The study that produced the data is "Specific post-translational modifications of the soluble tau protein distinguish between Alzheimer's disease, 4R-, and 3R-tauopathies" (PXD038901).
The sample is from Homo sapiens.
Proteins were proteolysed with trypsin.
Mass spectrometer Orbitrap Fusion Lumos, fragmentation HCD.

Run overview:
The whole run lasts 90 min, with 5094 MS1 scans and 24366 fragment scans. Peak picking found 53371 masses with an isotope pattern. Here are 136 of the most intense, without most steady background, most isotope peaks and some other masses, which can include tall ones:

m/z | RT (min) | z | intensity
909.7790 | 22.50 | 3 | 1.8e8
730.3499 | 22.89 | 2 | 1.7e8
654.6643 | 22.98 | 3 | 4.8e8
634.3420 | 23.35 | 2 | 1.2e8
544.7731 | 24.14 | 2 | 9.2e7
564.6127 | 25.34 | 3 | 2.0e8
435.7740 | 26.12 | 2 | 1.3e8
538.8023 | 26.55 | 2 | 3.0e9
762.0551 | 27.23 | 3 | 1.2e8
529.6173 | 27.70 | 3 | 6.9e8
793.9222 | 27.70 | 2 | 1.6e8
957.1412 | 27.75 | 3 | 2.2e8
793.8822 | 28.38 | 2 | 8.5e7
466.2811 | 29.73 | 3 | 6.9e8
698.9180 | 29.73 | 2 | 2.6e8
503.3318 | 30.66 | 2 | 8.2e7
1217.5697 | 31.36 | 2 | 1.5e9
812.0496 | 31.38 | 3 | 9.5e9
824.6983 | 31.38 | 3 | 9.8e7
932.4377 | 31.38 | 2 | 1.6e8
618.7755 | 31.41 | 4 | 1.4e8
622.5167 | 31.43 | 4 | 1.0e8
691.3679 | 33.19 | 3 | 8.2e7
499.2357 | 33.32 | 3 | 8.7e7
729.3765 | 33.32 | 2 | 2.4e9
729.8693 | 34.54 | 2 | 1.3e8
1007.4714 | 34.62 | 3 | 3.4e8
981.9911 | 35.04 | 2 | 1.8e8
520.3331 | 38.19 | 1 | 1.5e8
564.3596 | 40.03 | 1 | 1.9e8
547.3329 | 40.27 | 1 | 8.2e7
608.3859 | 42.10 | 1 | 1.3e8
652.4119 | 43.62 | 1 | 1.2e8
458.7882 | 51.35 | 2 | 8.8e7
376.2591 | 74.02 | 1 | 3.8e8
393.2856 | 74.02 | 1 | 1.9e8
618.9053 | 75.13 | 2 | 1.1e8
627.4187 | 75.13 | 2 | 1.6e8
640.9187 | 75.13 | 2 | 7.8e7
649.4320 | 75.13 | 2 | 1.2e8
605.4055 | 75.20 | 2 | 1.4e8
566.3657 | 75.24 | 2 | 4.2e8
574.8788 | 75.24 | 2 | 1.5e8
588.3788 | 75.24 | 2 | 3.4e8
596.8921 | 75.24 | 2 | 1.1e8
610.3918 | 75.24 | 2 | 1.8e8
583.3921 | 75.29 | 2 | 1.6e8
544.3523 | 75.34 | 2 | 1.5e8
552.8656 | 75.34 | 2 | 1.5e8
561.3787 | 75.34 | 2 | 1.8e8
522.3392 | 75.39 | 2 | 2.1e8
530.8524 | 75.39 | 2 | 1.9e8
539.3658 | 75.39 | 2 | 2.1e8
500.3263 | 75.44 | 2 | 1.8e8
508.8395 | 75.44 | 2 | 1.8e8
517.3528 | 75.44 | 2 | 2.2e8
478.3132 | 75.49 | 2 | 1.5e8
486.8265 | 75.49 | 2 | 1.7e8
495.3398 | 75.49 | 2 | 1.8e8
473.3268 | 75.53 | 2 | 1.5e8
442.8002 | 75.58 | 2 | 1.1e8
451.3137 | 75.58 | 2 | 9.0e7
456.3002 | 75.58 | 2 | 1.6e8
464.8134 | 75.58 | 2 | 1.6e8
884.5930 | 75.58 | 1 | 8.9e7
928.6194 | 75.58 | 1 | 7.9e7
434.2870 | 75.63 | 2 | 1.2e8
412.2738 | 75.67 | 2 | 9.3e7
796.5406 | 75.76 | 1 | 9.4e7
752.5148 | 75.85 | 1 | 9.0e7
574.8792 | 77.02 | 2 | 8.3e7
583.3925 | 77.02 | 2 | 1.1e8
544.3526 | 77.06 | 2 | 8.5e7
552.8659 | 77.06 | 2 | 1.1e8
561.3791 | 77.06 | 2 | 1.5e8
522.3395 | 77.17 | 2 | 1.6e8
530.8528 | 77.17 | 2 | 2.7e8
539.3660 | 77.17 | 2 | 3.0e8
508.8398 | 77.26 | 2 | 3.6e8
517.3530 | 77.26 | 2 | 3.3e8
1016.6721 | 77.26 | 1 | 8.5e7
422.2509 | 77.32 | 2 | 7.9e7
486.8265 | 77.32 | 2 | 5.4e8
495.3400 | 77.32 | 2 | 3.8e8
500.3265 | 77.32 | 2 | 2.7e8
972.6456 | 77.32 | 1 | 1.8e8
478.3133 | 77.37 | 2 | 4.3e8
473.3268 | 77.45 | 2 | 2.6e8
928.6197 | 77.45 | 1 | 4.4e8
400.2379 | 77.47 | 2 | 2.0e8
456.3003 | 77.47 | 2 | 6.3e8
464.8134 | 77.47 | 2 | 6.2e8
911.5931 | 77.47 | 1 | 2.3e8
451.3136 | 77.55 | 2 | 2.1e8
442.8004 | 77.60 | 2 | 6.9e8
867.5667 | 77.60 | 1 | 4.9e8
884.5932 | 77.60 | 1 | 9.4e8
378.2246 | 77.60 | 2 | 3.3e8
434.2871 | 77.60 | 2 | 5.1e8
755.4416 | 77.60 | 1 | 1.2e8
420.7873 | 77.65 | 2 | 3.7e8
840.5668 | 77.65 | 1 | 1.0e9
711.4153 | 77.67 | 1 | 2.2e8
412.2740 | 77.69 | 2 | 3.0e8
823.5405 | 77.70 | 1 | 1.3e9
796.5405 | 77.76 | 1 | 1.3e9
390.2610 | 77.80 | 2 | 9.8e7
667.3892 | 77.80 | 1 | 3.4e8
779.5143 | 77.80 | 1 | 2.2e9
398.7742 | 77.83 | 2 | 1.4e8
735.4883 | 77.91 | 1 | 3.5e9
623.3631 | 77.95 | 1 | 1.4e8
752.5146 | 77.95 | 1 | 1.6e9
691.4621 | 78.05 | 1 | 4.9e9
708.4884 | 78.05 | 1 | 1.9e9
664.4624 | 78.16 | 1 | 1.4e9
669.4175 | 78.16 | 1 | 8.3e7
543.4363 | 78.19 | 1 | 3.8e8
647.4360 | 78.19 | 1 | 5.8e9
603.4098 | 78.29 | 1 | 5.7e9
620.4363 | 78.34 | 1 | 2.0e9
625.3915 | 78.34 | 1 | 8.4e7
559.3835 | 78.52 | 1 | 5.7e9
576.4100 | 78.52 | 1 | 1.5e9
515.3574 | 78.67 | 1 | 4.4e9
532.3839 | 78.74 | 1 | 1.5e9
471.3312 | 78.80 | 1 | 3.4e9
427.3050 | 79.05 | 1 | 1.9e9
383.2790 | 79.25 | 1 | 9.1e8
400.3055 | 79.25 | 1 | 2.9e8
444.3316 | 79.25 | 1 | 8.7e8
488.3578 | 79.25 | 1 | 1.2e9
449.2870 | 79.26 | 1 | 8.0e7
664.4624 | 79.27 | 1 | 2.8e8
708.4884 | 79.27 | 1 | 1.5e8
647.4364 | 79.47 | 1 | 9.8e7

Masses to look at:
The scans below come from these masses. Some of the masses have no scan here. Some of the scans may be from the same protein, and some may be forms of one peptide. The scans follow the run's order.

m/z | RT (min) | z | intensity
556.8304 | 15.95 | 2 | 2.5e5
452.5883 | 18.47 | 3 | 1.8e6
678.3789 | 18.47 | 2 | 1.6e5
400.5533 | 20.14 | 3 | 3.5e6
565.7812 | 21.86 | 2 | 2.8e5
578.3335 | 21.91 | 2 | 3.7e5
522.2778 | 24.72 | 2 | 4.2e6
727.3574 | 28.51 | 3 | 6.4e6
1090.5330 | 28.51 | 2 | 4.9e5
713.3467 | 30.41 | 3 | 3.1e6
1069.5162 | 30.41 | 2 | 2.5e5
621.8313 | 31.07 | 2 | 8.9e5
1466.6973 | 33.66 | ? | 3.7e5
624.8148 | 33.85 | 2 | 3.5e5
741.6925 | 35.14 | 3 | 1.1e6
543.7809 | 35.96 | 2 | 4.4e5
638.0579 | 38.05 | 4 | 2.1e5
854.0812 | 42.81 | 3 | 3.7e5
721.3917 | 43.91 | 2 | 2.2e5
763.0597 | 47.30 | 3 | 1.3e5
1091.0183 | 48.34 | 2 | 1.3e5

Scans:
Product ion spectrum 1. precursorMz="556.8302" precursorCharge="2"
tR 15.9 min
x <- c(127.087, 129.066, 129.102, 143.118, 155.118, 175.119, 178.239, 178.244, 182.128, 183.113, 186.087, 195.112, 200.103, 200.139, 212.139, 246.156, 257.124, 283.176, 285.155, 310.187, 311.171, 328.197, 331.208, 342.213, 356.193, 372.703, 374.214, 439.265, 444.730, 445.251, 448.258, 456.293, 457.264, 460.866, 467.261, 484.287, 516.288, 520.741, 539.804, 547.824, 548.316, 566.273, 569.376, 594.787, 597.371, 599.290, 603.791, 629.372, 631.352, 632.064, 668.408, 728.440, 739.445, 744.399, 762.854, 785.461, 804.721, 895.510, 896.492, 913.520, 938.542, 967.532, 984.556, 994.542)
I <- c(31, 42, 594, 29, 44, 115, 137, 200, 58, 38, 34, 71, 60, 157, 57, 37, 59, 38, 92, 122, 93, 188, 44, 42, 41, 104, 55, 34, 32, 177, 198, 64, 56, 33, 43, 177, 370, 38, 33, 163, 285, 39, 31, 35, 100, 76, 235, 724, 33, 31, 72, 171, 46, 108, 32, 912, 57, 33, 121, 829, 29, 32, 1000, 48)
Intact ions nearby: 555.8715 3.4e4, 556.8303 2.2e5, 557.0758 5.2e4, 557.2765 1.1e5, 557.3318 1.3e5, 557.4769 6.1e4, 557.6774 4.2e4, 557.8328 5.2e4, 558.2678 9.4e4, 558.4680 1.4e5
Peptide call: KAQGVLAAQAR [99%]
Source protein: Laminin subunit beta-2 (LAMB2, P55268)
Peak annotations: y1 (175.119), b2-H2O (182.128), b2-NH3 (183.113), int QG (186.087), int AQ (200.103), b2 (200.139), y2 (246.156), int AQG (257.124), int QGV (285.155), b3-H2O (310.187), b3-NH3 (311.171), b3 (328.197), int AQGV (356.193), y3 (374.214), y4 (445.251), a5 (456.293), y9^2 (457.264), b5-NH3 (467.261), b5 (484.287), y5 (516.288), prec-H2O^2 (547.824), prec-NH3^2 (548.316), a6 (569.376), b6 (597.371), y6 (629.372), b7 (668.408), y7 (728.440), b8 (739.445), y8 (785.461), y9-NH3 (896.492), y9 (913.520), b10 (938.542), y10-NH3 (967.532), y10 (984.556)

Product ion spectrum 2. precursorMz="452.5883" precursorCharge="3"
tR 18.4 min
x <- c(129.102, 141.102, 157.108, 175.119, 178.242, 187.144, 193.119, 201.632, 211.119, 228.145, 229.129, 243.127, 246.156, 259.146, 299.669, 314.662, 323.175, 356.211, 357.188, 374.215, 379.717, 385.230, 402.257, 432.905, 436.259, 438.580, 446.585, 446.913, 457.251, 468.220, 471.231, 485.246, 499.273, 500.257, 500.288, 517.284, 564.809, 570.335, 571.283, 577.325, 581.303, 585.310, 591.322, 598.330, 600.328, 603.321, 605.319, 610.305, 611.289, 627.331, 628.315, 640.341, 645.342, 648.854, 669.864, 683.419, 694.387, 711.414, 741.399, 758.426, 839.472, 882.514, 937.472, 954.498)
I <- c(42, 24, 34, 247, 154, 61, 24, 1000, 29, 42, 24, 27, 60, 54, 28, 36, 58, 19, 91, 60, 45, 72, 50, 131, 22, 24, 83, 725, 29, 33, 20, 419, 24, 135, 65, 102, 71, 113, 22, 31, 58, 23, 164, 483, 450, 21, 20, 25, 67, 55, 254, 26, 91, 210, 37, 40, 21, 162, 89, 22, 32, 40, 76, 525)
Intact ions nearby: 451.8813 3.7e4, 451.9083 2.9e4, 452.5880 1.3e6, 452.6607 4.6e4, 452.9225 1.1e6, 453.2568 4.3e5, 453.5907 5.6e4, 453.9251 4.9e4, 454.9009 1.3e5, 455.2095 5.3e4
Peptide call: RAEQLLQDARR [99%]
Source protein: Laminin subunit beta-2 (LAMB2, P55268)
Peak annotations: y1-H2O (157.108), y1 (175.119), y3-NH3^2 (193.119), y3^2 (201.632), b2-NH3 (211.119), b2 (228.145), b4^2 (243.127), y4^2 (259.146), b5^2 (299.669), y5-NH3^2 (314.662), y5^2 (323.175), b6^2 (356.211), b3 (357.188), y6^2 (379.717), y3-NH3 (385.230), y3 (402.257), y7^2 (436.259), prec-H2O^3 (446.585), prec-NH3^3 (446.913), a4 (457.251), b4-NH3 (468.220), int QDAR (471.231), b4 (485.246), y4-H2O (499.273), y4-NH3 (500.257), y8^2 (500.288), y4 (517.284), y9^2 (564.809), a5 (570.335), b5-NH3 (581.303), b10^2 (591.322), b5 (598.330), y10^2 (600.328), y5-H2O (627.331), y5-NH3 (628.315), y5 (645.342), a6 (683.419), b6-NH3 (694.387), b6 (711.414), y6-NH3 (741.399), y6 (758.426), b7 (839.472), b8-NH3 (937.472), b8 (954.498)

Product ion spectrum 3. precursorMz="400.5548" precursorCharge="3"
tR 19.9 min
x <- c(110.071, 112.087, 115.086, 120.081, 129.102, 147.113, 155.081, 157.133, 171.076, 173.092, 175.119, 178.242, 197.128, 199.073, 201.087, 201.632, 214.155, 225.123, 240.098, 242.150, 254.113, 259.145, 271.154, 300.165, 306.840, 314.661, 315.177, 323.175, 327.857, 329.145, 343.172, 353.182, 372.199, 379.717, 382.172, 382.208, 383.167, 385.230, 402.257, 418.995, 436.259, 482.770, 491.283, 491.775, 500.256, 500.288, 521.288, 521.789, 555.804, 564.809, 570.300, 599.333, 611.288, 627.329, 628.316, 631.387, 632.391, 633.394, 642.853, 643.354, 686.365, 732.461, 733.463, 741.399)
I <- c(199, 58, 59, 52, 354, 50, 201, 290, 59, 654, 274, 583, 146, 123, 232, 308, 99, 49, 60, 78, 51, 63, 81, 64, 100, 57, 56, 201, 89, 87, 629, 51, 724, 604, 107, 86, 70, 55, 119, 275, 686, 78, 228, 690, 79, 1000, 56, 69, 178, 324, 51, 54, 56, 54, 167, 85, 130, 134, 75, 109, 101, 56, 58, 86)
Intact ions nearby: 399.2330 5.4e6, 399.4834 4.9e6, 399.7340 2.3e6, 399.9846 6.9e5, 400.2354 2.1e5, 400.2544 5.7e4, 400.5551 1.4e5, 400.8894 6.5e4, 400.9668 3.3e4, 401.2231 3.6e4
Relative to scan 2, this peptide measures about 156.10 Da lighter. Shared peaks include that scan's y3, y3^2, y4^2, y5^2, y6^2, y7^2, y8^2 and y9^2. Shifted by that mass: that scan's b3 to 201.087 (b2 here), b4 to 329.145 (b3 here).
Peptide call: AEQLLQDARR [99%]
Source protein: Laminin subunit beta-2 (LAMB2, P55268)
Peak annotations: R-NH3 immonium (112.087), a2 (173.092), y1 (175.119), b2 (201.087), y3^2 (201.632), int QL-CO (214.155), int QL (242.150), y4^2 (259.145), y5-NH3^2 (314.661), y5^2 (323.175), b3 (329.145), int DAR (343.172), y6^2 (379.717), y3-NH3 (385.230), y3 (402.257), y7^2 (436.259), y8-H2O^2 (491.283), y8-NH3^2 (491.775), y4-NH3 (500.256), y8^2 (500.288), y9-H2O^2 (555.804), y9^2 (564.809), y5-H2O (627.329), y5-NH3 (628.316), y6-NH3 (741.399)

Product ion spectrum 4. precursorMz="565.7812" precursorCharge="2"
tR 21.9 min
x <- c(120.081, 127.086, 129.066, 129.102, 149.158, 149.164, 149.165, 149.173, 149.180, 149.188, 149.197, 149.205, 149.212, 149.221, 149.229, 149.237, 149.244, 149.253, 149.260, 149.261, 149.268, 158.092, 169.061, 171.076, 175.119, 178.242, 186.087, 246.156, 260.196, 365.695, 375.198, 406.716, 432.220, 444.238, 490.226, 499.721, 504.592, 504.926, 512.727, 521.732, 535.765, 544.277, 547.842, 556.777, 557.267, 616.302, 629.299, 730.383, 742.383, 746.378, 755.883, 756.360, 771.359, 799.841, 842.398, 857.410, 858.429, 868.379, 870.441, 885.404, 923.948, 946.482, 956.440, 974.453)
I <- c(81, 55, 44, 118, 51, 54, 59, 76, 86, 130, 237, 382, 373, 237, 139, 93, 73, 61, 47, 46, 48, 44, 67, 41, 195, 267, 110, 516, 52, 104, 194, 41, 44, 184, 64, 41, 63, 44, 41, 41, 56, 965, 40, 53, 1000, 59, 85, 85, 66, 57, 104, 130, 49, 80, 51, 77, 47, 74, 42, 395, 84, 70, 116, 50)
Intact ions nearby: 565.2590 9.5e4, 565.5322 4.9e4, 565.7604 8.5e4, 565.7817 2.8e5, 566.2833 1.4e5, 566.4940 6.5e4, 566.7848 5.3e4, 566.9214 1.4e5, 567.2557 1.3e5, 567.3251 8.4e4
Peptide call: [+43.0058]-AEQLRDEAR [80%]
Source protein: Laminin subunit beta-2 (LAMB2, P55268), if the peptide is right
Peak annotations: y1-NH3 (158.092), y1 (175.119), y2 (246.156), y3 (375.198), y7^2 (444.238), y4 (490.226), prec-H2O^2 (556.777), prec-NH3^2 (557.267), y5-NH3 (629.299), y6-NH3 (742.383), b6 (756.360), a7 (857.410), b7-NH3 (868.379), y7-NH3 (870.441), b7 (885.404), b8 (956.440)

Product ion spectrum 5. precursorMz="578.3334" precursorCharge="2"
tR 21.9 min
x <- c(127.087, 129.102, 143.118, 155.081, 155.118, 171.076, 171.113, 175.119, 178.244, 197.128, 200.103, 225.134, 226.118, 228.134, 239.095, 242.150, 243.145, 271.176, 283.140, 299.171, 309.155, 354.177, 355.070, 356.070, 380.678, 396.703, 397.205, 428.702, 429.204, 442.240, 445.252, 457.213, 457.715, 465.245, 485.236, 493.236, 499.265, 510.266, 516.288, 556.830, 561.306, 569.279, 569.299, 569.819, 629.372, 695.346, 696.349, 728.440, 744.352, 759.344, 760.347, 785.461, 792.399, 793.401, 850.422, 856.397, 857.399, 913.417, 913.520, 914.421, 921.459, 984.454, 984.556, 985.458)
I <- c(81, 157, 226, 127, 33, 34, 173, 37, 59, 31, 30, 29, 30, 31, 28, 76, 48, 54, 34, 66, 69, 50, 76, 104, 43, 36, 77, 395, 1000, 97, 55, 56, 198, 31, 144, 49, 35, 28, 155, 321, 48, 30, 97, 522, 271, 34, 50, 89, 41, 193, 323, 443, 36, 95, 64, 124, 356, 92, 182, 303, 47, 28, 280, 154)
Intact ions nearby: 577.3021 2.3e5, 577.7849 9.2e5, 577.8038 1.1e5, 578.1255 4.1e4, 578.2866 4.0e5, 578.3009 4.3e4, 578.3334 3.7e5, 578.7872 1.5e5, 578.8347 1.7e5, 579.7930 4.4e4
Against scan 1, the neutral mass is about 43.01 Da heavier. Shared peaks include that scan's y1, y4, y5, y6, y7, y8, y9 and y10. Moved by the same mass: scan 1's b2 to 243.145.
Peptide call: [+43.0058]-KAQGVLAAQAR [85%]
Source protein: Laminin subunit beta-2 (LAMB2, P55268)
Peak annotations: y1 (175.119), b2-H2O (225.134), b2-NH3 (226.118), b2 (243.145), b3-NH3 (354.177), y4 (445.252), y5-NH3 (499.265), b5-NH3 (510.266), y5 (516.288), prec-NH3^2 (569.819), y6 (629.372), y7 (728.440), y8 (785.461), y9 (913.520), y10 (984.556)

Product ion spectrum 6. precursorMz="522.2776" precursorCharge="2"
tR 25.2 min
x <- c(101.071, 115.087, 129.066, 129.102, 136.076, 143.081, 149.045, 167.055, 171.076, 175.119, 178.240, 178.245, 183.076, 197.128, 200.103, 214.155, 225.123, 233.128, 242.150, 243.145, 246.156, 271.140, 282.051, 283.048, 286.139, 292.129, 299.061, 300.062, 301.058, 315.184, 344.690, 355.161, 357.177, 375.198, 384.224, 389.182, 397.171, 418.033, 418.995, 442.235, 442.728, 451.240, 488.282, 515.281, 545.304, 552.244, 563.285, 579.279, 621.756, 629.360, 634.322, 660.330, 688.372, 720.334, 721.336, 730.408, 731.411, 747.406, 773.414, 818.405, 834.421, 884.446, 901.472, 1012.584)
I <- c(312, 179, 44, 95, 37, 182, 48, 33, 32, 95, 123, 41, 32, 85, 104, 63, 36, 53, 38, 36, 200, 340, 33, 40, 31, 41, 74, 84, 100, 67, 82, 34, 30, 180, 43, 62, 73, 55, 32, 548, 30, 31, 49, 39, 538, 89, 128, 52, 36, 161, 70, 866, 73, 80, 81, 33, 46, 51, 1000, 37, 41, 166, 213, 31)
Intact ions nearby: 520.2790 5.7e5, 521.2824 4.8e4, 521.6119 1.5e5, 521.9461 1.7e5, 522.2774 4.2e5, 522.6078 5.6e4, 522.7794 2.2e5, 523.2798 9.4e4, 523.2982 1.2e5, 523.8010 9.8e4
Peptide call: AAQLDGLEAR [99%]
Source protein: Laminin subunit beta-2 (LAMB2, P55268)
Peak annotations: Q immonium (101.071), a2 (115.087), b2 (143.081), y1 (175.119), int AQ (200.103), int QL-CO (214.155), int QL (242.150), a3 (243.145), y2 (246.156), b3 (271.140), int LDG (286.139), int QLD (357.177), y3 (375.198), b4 (384.224), y8-H2O^2 (442.235), y8-NH3^2 (442.728), y8^2 (451.240), y4 (488.282), y5 (545.304), y6 (660.330), y7 (773.414), y8-NH3 (884.446), y8 (901.472)

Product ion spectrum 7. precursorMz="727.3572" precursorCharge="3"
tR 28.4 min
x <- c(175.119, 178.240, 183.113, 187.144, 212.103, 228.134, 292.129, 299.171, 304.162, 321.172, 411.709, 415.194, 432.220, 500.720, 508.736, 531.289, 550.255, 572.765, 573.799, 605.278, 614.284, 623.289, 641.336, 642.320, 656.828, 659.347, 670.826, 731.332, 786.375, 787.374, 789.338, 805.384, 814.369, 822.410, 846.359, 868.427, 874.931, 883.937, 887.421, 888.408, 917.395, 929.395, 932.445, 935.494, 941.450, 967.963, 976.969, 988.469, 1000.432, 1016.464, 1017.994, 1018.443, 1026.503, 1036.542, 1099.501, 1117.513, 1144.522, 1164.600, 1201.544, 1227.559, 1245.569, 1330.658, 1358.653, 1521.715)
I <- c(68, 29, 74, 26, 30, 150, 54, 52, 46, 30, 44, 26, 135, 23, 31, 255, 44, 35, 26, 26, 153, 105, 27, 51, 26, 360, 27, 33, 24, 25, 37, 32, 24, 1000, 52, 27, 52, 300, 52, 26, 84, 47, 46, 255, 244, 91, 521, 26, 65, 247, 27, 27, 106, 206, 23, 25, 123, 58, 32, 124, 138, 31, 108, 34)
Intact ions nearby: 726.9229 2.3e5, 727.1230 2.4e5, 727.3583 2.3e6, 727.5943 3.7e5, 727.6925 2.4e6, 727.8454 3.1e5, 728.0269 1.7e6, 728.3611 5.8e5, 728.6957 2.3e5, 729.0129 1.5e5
Peptide call: GAVADTRDTEQTLYQVQER [99%]
Source protein: Laminin subunit beta-2 (LAMB2, P55268)
Peak annotations: y1 (175.119), b3 (228.134), int YQ (292.129), b4 (299.171), y2 (304.162), y5-H2O^2 (321.172), y6^2 (411.709), y3-NH3 (415.194), y3 (432.220), b10^2 (508.736), y4 (531.289), b11^2 (572.765), y9-H2O^2 (573.799), b12-H2O^2 (614.284), b12^2 (623.289), y5-H2O (641.336), y5-NH3 (642.320), y5 (659.347), b13-H2O^2 (670.826), b8 (786.375), y6-NH3 (805.384), y6 (822.410), b16^2 (874.931), y14^2 (883.937), b9 (887.421), y15-H2O^2 (932.445), y7 (935.494), y15^2 (941.450), y16-H2O^2 (967.963), y16^2 (976.969), a10 (988.469), b10 (1016.464), y17-NH3^2 (1017.994), y17^2 (1026.503), y8 (1036.542), b11 (1144.522), y9 (1164.600), b12-H2O (1227.559), b12 (1245.569), a13 (1330.658), b13 (1358.653), b14 (1521.715)

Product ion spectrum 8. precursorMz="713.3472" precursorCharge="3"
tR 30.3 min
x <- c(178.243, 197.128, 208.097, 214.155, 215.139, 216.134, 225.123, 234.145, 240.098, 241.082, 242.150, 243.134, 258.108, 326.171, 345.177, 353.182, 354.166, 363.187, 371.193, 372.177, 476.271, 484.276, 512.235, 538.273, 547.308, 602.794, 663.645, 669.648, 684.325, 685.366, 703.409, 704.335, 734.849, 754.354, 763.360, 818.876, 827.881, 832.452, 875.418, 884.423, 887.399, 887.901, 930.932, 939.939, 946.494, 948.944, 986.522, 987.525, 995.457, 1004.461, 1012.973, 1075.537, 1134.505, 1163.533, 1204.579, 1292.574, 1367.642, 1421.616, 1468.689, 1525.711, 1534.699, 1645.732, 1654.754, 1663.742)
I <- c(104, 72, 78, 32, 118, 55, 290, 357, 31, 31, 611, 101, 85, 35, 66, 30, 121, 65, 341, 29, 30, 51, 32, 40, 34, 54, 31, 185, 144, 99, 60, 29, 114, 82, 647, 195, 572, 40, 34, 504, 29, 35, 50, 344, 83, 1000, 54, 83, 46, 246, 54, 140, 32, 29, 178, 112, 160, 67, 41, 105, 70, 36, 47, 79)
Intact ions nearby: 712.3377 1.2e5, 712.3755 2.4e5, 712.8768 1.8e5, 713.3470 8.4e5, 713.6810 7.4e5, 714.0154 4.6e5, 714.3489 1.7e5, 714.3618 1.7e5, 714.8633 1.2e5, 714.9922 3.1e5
Peptide call: LQELEGTYEENERALESK [99%]
Source protein: Laminin subunit beta-2 (LAMB2, P55268)
Peak annotations: a2 (214.155), int EL-CO (215.139), y2-H2O (216.134), b2-NH3 (225.123), y2 (234.145), int QE-H2O (240.098), b2 (242.150), int EL (243.134), int QE (258.108), y3-H2O (345.177), b3-H2O (353.182), b3-NH3 (354.166), y3 (363.187), b3 (371.193), int ELE (372.177), y4 (476.271), b4 (484.276), y9^2 (538.273), y5 (547.308), y10^2 (602.794), y11^2 (684.325), y6 (703.409), y12^2 (734.849), b7-NH3 (754.354), y13^2 (763.360), y14-H2O^2 (818.876), y14^2 (827.881), y7 (832.452), y15-H2O^2 (875.418), y15^2 (884.423), y16-H2O^2 (939.939), y8 (946.494), y16^2 (948.944), y17-NH3^2 (1004.461), y17^2 (1012.973), y9 (1075.537), y10 (1204.579), y11 (1367.642), y12 (1468.689), y13 (1525.711), b14-NH3 (1645.732), y14 (1654.754)

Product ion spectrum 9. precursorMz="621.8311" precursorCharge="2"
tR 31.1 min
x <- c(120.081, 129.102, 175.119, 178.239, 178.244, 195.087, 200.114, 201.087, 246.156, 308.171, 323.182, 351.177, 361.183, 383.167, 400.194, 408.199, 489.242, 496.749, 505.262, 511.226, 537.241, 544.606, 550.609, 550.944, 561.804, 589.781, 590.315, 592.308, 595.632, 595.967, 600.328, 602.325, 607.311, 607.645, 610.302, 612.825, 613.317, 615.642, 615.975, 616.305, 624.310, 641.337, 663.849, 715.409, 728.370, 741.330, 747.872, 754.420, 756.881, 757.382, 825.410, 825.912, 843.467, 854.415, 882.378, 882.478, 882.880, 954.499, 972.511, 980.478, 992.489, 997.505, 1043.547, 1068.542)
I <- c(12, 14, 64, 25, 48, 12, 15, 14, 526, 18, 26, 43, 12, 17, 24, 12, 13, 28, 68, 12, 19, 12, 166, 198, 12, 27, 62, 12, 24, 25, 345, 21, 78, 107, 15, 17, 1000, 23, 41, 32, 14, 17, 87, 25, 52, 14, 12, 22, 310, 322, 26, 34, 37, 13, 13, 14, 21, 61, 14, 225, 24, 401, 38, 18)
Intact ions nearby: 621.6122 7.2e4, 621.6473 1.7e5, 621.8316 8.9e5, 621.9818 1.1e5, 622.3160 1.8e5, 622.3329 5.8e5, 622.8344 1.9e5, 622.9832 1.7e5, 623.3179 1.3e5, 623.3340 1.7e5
Peptide call: [+43.0058]-RAEQLLQDAR [85%]
Source protein: Laminin subunit beta-2 (LAMB2, P55268)
Peak annotations: y1 (175.119), b1 (200.114), int AE (201.087), y2 (246.156), y3 (361.183), b3-NH3 (383.167), b3 (400.194), y4 (489.242), b4-NH3 (511.226), y5 (602.325), prec-H2O^2 (612.825), prec-NH3^2 (613.317), b5-NH3 (624.310), b5 (641.337), y6 (715.409), b6 (754.420), y7 (843.467), b7 (882.478), y8-H2O (954.499), y8 (972.511), b8-NH3 (980.478), b8 (997.505), y9 (1043.547), b9 (1068.542)

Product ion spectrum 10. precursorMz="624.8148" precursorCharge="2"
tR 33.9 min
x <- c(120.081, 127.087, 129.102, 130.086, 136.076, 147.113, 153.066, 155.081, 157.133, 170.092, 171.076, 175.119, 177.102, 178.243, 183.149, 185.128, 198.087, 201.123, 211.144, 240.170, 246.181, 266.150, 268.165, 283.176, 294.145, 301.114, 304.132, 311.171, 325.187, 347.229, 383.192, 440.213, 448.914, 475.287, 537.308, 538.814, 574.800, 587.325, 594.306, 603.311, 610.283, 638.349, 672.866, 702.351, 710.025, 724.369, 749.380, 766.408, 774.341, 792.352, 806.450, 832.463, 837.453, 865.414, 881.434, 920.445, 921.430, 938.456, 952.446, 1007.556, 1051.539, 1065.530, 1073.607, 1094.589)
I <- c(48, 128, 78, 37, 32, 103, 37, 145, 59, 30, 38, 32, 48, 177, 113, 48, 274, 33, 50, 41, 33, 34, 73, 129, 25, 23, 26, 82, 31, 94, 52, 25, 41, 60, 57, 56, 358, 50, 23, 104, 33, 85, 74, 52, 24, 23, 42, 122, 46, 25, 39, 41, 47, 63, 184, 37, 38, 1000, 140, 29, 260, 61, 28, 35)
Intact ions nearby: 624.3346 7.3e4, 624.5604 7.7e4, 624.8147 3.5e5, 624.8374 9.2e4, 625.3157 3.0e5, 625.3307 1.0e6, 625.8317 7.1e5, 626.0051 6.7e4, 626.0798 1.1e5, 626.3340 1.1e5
Peptide call: [+43.0058]-GPLGDQYQTVK [85%]
Source protein: Laminin subunit beta-2 (LAMB2, P55268)
Peak annotations: y1-H2O (129.102), y1-NH3 (130.086), Y immonium (136.076), y1 (147.113), a2 (170.092), int PL-CO (183.149), b2 (198.087), int TV (201.123), int PL (211.144), y2 (246.181), int PLG (268.165), a3 (283.176), int GDQ (301.114), b3 (311.171), y3 (347.229), int PLGD (383.192), y4 (475.287), y10^2 (574.800), y5 (638.349), y6-NH3 (749.380), y6 (766.408), b7 (774.341), y7 (881.434), y8-H2O (920.445), y8-NH3 (921.430), y8 (938.456), y9 (1051.539)

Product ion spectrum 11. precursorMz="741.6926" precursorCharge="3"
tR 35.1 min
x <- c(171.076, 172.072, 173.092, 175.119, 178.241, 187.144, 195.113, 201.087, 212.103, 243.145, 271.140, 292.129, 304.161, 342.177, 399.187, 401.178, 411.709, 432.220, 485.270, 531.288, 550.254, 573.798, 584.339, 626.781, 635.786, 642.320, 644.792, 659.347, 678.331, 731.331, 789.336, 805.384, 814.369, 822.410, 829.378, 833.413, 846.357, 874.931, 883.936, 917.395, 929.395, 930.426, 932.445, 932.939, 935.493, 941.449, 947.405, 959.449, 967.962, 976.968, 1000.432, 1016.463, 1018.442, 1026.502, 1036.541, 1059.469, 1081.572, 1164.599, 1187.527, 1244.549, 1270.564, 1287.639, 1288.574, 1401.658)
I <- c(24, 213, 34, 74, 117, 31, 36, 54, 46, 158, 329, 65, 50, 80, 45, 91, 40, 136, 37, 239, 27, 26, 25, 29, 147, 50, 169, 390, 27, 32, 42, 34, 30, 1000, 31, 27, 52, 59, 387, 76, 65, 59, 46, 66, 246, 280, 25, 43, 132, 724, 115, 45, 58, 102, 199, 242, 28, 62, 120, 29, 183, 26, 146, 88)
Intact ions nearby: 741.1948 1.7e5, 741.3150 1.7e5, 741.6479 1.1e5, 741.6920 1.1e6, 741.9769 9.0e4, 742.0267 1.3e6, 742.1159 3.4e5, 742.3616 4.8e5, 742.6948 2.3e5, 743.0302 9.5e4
Relative to scan 7, this peptide measures about 43.01 Da heavier. The peaks in common include that scan's y6^2, y7, y8, y9, y14^2, y15^2, y16^2 and y17^2. Moved by the same mass: that scan's b3 to 271.140, b4 to 342.177, b8 to 829.378, b9 to 930.426, b10 to 1059.469.
Peptide call: [+43.0058]-GAVADTRDTEQTLYQVQER [75%]
Source protein: Laminin subunit beta-2 (LAMB2, P55268), if the peptide is right
Peak annotations: b2 (172.072), y1 (175.119), a3 (243.145), b3 (271.140), int YQ (292.129), y2 (304.161), b4 (342.177), y6^2 (411.709), y3 (432.220), y4 (531.288), y9-H2O^2 (573.798), b12-H2O^2 (635.786), y5-NH3 (642.320), b12^2 (644.792), y5 (659.347), y6-NH3 (805.384), y6 (822.410), b8 (829.378), y13^2 (833.413), y14-H2O^2 (874.931), y14^2 (883.936), b9 (930.426), y15-H2O^2 (932.445), y15-NH3^2 (932.939), y7 (935.493), y15^2 (941.449), y16-H2O^2 (967.962), y16^2 (976.968), b18-NH3^2 (1016.463), y17^2 (1026.502), y8 (1036.541), b10 (1059.469), y9 (1164.599), b11 (1187.527), b12-H2O (1270.564), b12 (1288.574), b13 (1401.658)

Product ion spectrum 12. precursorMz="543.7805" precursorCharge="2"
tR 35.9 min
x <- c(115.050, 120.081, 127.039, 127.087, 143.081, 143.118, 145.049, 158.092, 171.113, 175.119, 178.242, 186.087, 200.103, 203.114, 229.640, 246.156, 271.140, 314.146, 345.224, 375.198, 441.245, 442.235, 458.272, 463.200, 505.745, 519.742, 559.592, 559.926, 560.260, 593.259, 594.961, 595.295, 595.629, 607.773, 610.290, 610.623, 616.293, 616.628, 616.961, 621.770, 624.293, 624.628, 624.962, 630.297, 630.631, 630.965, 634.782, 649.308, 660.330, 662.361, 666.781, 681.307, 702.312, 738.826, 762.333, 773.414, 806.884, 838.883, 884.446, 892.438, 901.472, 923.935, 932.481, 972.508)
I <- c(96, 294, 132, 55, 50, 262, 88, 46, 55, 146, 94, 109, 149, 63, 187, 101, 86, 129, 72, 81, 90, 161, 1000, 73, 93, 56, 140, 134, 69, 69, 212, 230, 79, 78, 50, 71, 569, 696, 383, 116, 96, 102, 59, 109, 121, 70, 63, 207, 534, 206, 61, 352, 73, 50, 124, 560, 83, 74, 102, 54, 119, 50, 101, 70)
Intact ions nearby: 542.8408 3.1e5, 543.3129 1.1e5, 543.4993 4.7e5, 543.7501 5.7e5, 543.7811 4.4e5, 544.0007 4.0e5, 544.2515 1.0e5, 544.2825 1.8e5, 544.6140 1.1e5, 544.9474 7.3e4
Compared with scan 6, the neutral mass is about 43.01 Da heavier. Recurring here: scan 6's y1, y2, y3, y6, y7 and y8. Moved by the same mass: that scan's b2 to 186.087, b3 to 314.146.
Peptide call: [+43.0058]-AAQLDGLEAR [85%]
Source protein: Laminin subunit beta-2 (LAMB2, P55268)
Peak annotations: b1 (115.050), a2 (158.092), y1 (175.119), b2 (186.087), y2 (246.156), b3 (314.146), y3 (375.198), y8-H2O^2 (442.235), y6 (660.330), y7 (773.414), y8-NH3 (884.446), y8 (901.472), y9 (972.508)

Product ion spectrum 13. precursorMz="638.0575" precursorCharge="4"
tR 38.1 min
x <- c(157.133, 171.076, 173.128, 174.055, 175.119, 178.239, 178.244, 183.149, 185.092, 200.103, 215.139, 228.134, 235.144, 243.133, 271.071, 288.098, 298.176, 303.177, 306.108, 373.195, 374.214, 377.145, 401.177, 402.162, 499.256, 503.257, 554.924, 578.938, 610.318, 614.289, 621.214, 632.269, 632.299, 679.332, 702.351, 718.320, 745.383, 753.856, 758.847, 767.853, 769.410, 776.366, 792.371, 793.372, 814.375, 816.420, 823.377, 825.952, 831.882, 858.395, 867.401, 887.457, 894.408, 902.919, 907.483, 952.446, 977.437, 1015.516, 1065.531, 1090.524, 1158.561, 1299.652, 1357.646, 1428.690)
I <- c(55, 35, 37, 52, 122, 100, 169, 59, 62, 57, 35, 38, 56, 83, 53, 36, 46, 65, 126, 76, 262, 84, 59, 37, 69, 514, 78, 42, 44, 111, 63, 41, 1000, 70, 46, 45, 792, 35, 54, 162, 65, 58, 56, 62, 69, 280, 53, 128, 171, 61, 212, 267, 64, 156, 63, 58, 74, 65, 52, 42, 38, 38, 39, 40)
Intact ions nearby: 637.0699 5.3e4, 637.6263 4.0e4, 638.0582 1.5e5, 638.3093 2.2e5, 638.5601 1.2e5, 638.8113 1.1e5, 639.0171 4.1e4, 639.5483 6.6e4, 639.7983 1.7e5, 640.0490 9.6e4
Peptide call: SW[+31.9898]AEDEKQKAETVQAALEEAQR [90%]
Source protein: Laminin subunit beta-2 (LAMB2, P55268)
Peak annotations: y1 (175.119), int QA (200.103), int LE-CO (215.139), int VQ (228.134), int LE (243.133), b2-H2O (288.098), y2 (303.177), b2 (306.108), y6^2 (373.195), y3 (374.214), b3 (377.145), y9-H2O^2 (499.256), y4 (503.257), b14^3 (554.924), y5-H2O (614.289), b5 (621.214), y5 (632.299), b12^2 (718.320), y6 (745.383), b13-H2O^2 (758.847), b13^2 (767.853), b21^3 (792.371), y7 (816.420), b14-NH3^2 (823.377), b14^2 (831.882), b15-H2O^2 (858.395), b15^2 (867.401), y8 (887.457), b16-NH3^2 (894.408), b16^2 (902.919), y9 (1015.516)

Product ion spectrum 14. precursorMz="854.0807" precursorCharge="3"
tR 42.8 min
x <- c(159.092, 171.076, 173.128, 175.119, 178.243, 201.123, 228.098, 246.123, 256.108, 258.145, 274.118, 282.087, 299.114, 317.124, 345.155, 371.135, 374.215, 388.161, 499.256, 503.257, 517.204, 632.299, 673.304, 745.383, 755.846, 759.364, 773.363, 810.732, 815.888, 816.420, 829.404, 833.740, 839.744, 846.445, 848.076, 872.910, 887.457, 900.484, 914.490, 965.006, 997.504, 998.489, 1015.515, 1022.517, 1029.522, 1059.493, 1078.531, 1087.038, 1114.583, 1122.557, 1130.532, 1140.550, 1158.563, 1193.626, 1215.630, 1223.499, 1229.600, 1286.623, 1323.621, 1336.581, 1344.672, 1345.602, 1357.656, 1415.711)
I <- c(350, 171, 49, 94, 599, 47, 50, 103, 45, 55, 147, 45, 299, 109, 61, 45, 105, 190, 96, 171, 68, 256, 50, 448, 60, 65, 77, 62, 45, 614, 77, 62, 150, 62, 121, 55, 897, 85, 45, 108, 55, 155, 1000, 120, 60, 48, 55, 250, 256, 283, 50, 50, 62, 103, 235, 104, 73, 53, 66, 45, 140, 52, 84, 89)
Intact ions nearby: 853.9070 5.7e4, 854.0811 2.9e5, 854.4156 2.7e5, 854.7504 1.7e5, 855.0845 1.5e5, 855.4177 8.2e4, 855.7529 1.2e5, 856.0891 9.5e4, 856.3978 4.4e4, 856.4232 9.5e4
Against scan 13, this peptide measures about 11.02 Da heavier. The peaks in common include scan 13's y1, y3, y4, y5, y6, y7, y8 and y9. Moved by the same mass, divided by the ion's charge: that scan's b2 to 317.124, b3 to 388.161, b13^2 to 773.363, b15^2 to 872.910.
Peptide call: [+43.0058]-SWAEDEKQKAETVQAALEEAQR [85%]
Source protein: Laminin subunit beta-2 (LAMB2, P55268)
Peak annotations: W immonium (159.092), int TV-CO (173.128), y1 (175.119), int TV (201.123), int EK (258.145), b2-H2O (299.114), b2 (317.124), y3 (374.215), b3 (388.161), y9-H2O^2 (499.256), y4 (503.257), b4 (517.204), y5 (632.299), b11^2 (673.304), y6 (745.383), b13^2 (773.363), y21^3 (810.732), y7 (816.420), prec-H2O^3 (848.076), b15^2 (872.910), y8 (887.457), y16^2 (900.484), y17^2 (965.006), y9-H2O (997.504), y9-NH3 (998.489), y9 (1015.515), y18^2 (1022.517), y19-NH3^2 (1078.531), y19^2 (1087.038), y10 (1114.583), y20^2 (1122.557), y11 (1215.630), y12 (1344.672), b11 (1345.602), y13 (1415.711)

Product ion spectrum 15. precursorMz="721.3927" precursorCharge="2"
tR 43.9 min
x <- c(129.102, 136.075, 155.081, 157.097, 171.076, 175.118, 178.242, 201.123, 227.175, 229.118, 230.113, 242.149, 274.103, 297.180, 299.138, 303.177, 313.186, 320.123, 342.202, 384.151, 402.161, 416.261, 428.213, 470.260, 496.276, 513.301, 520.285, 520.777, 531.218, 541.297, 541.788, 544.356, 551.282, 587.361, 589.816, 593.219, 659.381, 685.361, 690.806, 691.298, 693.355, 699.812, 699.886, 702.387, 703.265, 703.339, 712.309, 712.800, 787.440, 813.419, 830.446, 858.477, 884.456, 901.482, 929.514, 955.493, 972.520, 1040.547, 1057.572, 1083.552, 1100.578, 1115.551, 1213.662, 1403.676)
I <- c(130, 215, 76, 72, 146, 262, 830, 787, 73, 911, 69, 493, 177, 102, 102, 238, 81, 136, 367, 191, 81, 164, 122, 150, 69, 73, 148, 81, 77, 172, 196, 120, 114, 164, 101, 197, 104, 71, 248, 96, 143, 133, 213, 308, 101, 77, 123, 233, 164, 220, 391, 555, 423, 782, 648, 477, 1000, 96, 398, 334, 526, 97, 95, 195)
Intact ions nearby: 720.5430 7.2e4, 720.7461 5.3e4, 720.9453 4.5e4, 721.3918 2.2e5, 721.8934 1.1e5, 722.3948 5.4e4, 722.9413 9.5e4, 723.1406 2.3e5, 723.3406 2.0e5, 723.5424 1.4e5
Peptide call: DLLQAAQDK[+43.0058]LQR [90%]
Source protein: Laminin subunit beta-2 (LAMB2, P55268)
Peak annotations: y1 (175.118), a2 (201.123), int LL (227.175), b2 (229.118), int LQ (242.149), y2 (303.177), int LQA (313.186), b3 (342.202), y3 (416.261), b4 (470.260), a5 (513.301), b5 (541.297), y9-H2O^2 (541.788), y4 (587.361), y5-NH3 (685.361), y5 (702.387), y6-NH3 (813.419), y6 (830.446), y7-NH3 (884.456), y7 (901.482), y8-NH3 (955.493), y8 (972.520), y9-NH3 (1083.552), y9 (1100.578), y10 (1213.662)

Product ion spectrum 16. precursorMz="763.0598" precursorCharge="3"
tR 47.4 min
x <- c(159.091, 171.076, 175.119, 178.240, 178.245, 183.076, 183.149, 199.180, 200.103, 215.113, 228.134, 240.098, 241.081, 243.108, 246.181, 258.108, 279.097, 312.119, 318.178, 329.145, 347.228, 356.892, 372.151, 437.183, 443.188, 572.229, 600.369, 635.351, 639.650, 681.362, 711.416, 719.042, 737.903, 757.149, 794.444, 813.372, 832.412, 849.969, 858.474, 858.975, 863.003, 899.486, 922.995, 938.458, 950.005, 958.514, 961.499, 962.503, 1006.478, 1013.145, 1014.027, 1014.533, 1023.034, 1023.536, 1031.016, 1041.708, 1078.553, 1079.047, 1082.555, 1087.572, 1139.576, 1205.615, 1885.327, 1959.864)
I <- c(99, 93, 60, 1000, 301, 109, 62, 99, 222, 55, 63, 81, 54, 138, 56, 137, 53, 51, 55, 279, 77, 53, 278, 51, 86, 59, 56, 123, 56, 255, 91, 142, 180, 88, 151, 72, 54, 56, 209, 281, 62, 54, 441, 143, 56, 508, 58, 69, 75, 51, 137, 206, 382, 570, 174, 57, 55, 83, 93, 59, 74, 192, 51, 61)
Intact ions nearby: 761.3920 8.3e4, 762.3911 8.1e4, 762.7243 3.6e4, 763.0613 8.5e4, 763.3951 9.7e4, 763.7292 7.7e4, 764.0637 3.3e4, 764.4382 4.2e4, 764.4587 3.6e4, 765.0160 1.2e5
Relative to scan 10, the neutral mass is about 1038.54 Da heavier. The peaks in common include that scan's y2, y3 and y8.
Peptide call: [+43.0058]-AQEAEQLLRGPLGDQYQTVK [65%]
Source protein: Laminin subunit beta-2 (LAMB2, P55268), if the peptide is right
Peak annotations: a2 (215.113), int QE-H2O (240.098), b2 (243.108), y2 (246.181), int QE (258.108), int QEA (329.145), y3 (347.228), b3 (372.151), b4 (443.188), b5 (572.229), y12^2 (681.362), y13^2 (737.903), y14^2 (794.444), b7 (813.372), y15-NH3^2 (849.969), y15^2 (858.474), y15^2 M+1 (858.975), y16^2 (922.995), y8 (938.458), y17-NH3^2 (950.005), y17^2 (958.514), y18-H2O^2 (1014.027), y18-H2O^2 M+1 (1014.533), y18^2 (1023.034), y18^2 M+1 (1023.536), y19-NH3^2 (1078.553), y19-NH3^2 M+1 (1079.047), b9 (1082.555), b10 (1139.576), y11 (1205.615)

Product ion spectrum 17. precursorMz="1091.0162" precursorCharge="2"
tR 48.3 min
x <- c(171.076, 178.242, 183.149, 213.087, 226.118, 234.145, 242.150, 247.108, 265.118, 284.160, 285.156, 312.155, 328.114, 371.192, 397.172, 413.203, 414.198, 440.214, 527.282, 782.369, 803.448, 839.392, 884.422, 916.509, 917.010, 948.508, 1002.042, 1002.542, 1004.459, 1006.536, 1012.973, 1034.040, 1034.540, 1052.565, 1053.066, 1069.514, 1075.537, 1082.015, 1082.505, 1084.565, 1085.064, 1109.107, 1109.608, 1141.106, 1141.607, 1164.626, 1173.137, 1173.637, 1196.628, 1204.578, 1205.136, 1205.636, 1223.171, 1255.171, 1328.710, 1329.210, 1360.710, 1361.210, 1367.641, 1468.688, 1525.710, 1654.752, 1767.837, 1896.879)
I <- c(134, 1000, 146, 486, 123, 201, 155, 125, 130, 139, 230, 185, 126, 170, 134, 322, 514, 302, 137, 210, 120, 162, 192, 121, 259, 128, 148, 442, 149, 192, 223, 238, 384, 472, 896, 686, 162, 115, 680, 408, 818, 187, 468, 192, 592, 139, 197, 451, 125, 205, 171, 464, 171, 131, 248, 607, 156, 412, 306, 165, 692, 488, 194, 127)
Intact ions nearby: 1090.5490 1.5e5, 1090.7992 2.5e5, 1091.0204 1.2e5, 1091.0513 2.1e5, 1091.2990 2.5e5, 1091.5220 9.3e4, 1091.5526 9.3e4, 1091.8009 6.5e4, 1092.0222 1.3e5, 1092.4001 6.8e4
Against scan 8, this peptide measures about 43.00 Da heavier. Shared peaks include that scan's y9, y10, y11, y12, y13, y14, y15^2 and y17^2. Moved by the same mass: that scan's b2 to 285.156, b3 to 414.198, b4 to 527.282.
Peptide call: [+43.0058]-LQELEGTYEENERALESK [85%]
Source protein: Laminin subunit beta-2 (LAMB2, P55268)
Peak annotations: y2 (234.145), b2 (285.156), int QEL (371.192), b3-NH3 (397.172), b3 (414.198), b4 (527.282), y15^2 (884.422), y17-NH3^2 (1004.459), y17^2 (1012.973), y9 (1075.537), prec-H2O^2 (1082.015), prec-NH3^2 (1082.505), y10 (1204.578), y11 (1367.641), y12 (1468.688), y13 (1525.710), y14 (1654.752), y15 (1767.837), y16 (1896.879)

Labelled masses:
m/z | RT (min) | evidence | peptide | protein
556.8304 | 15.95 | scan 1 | KAQGVLAAQAR | LAMB2
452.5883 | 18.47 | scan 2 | RAEQLLQDARR | LAMB2
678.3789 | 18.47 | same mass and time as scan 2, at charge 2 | RAEQLLQDARR | LAMB2
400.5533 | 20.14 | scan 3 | AEQLLQDARR | LAMB2
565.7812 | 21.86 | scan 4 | [+43.0058]-AEQLRDEAR (uncertain) | LAMB2, if the peptide is right
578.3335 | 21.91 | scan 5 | [+43.0058]-KAQGVLAAQAR | LAMB2
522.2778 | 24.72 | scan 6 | AAQLDGLEAR | LAMB2
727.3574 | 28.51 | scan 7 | GAVADTRDTEQTLYQVQER | LAMB2
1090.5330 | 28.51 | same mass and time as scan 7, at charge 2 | GAVADTRDTEQTLYQVQER | LAMB2
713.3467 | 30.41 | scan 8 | LQELEGTYEENERALESK | LAMB2
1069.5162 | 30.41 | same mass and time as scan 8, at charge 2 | LQELEGTYEENERALESK | LAMB2
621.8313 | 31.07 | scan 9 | [+43.0058]-RAEQLLQDAR | LAMB2
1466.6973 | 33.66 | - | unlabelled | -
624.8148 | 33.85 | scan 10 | [+43.0058]-GPLGDQYQTVK | LAMB2
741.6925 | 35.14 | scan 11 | [+43.0058]-GAVADTRDTEQTLYQVQER (uncertain) | LAMB2, if the peptide is right
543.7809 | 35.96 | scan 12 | [+43.0058]-AAQLDGLEAR | LAMB2
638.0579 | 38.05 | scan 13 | SW[+31.9898]AEDEKQKAETVQAALEEAQR | LAMB2
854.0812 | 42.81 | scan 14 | [+43.0058]-SWAEDEKQKAETVQAALEEAQR | LAMB2
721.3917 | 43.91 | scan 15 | DLLQAAQDK[+43.0058]LQR | LAMB2
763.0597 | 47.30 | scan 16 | [+43.0058]-AQEAEQLLRGPLGDQYQTVK (uncertain) | LAMB2, if the peptide is right
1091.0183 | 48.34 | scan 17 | [+43.0058]-LQELEGTYEENERALESK | LAMB2

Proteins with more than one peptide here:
- Scans 1, 2, 3, 5, 6, 7, 8, 9, 10, 12, 13, 14, 15 and 17: 10 peptides of Laminin subunit beta-2 (LAMB2, P55268). These scans cover residues 1582-1592, 1595-1616, 1627-1645, 1704-1714, 1720-1730 and 1740-1779 of its 1798 residues. Scans 4, 11 and 16 may belong here too.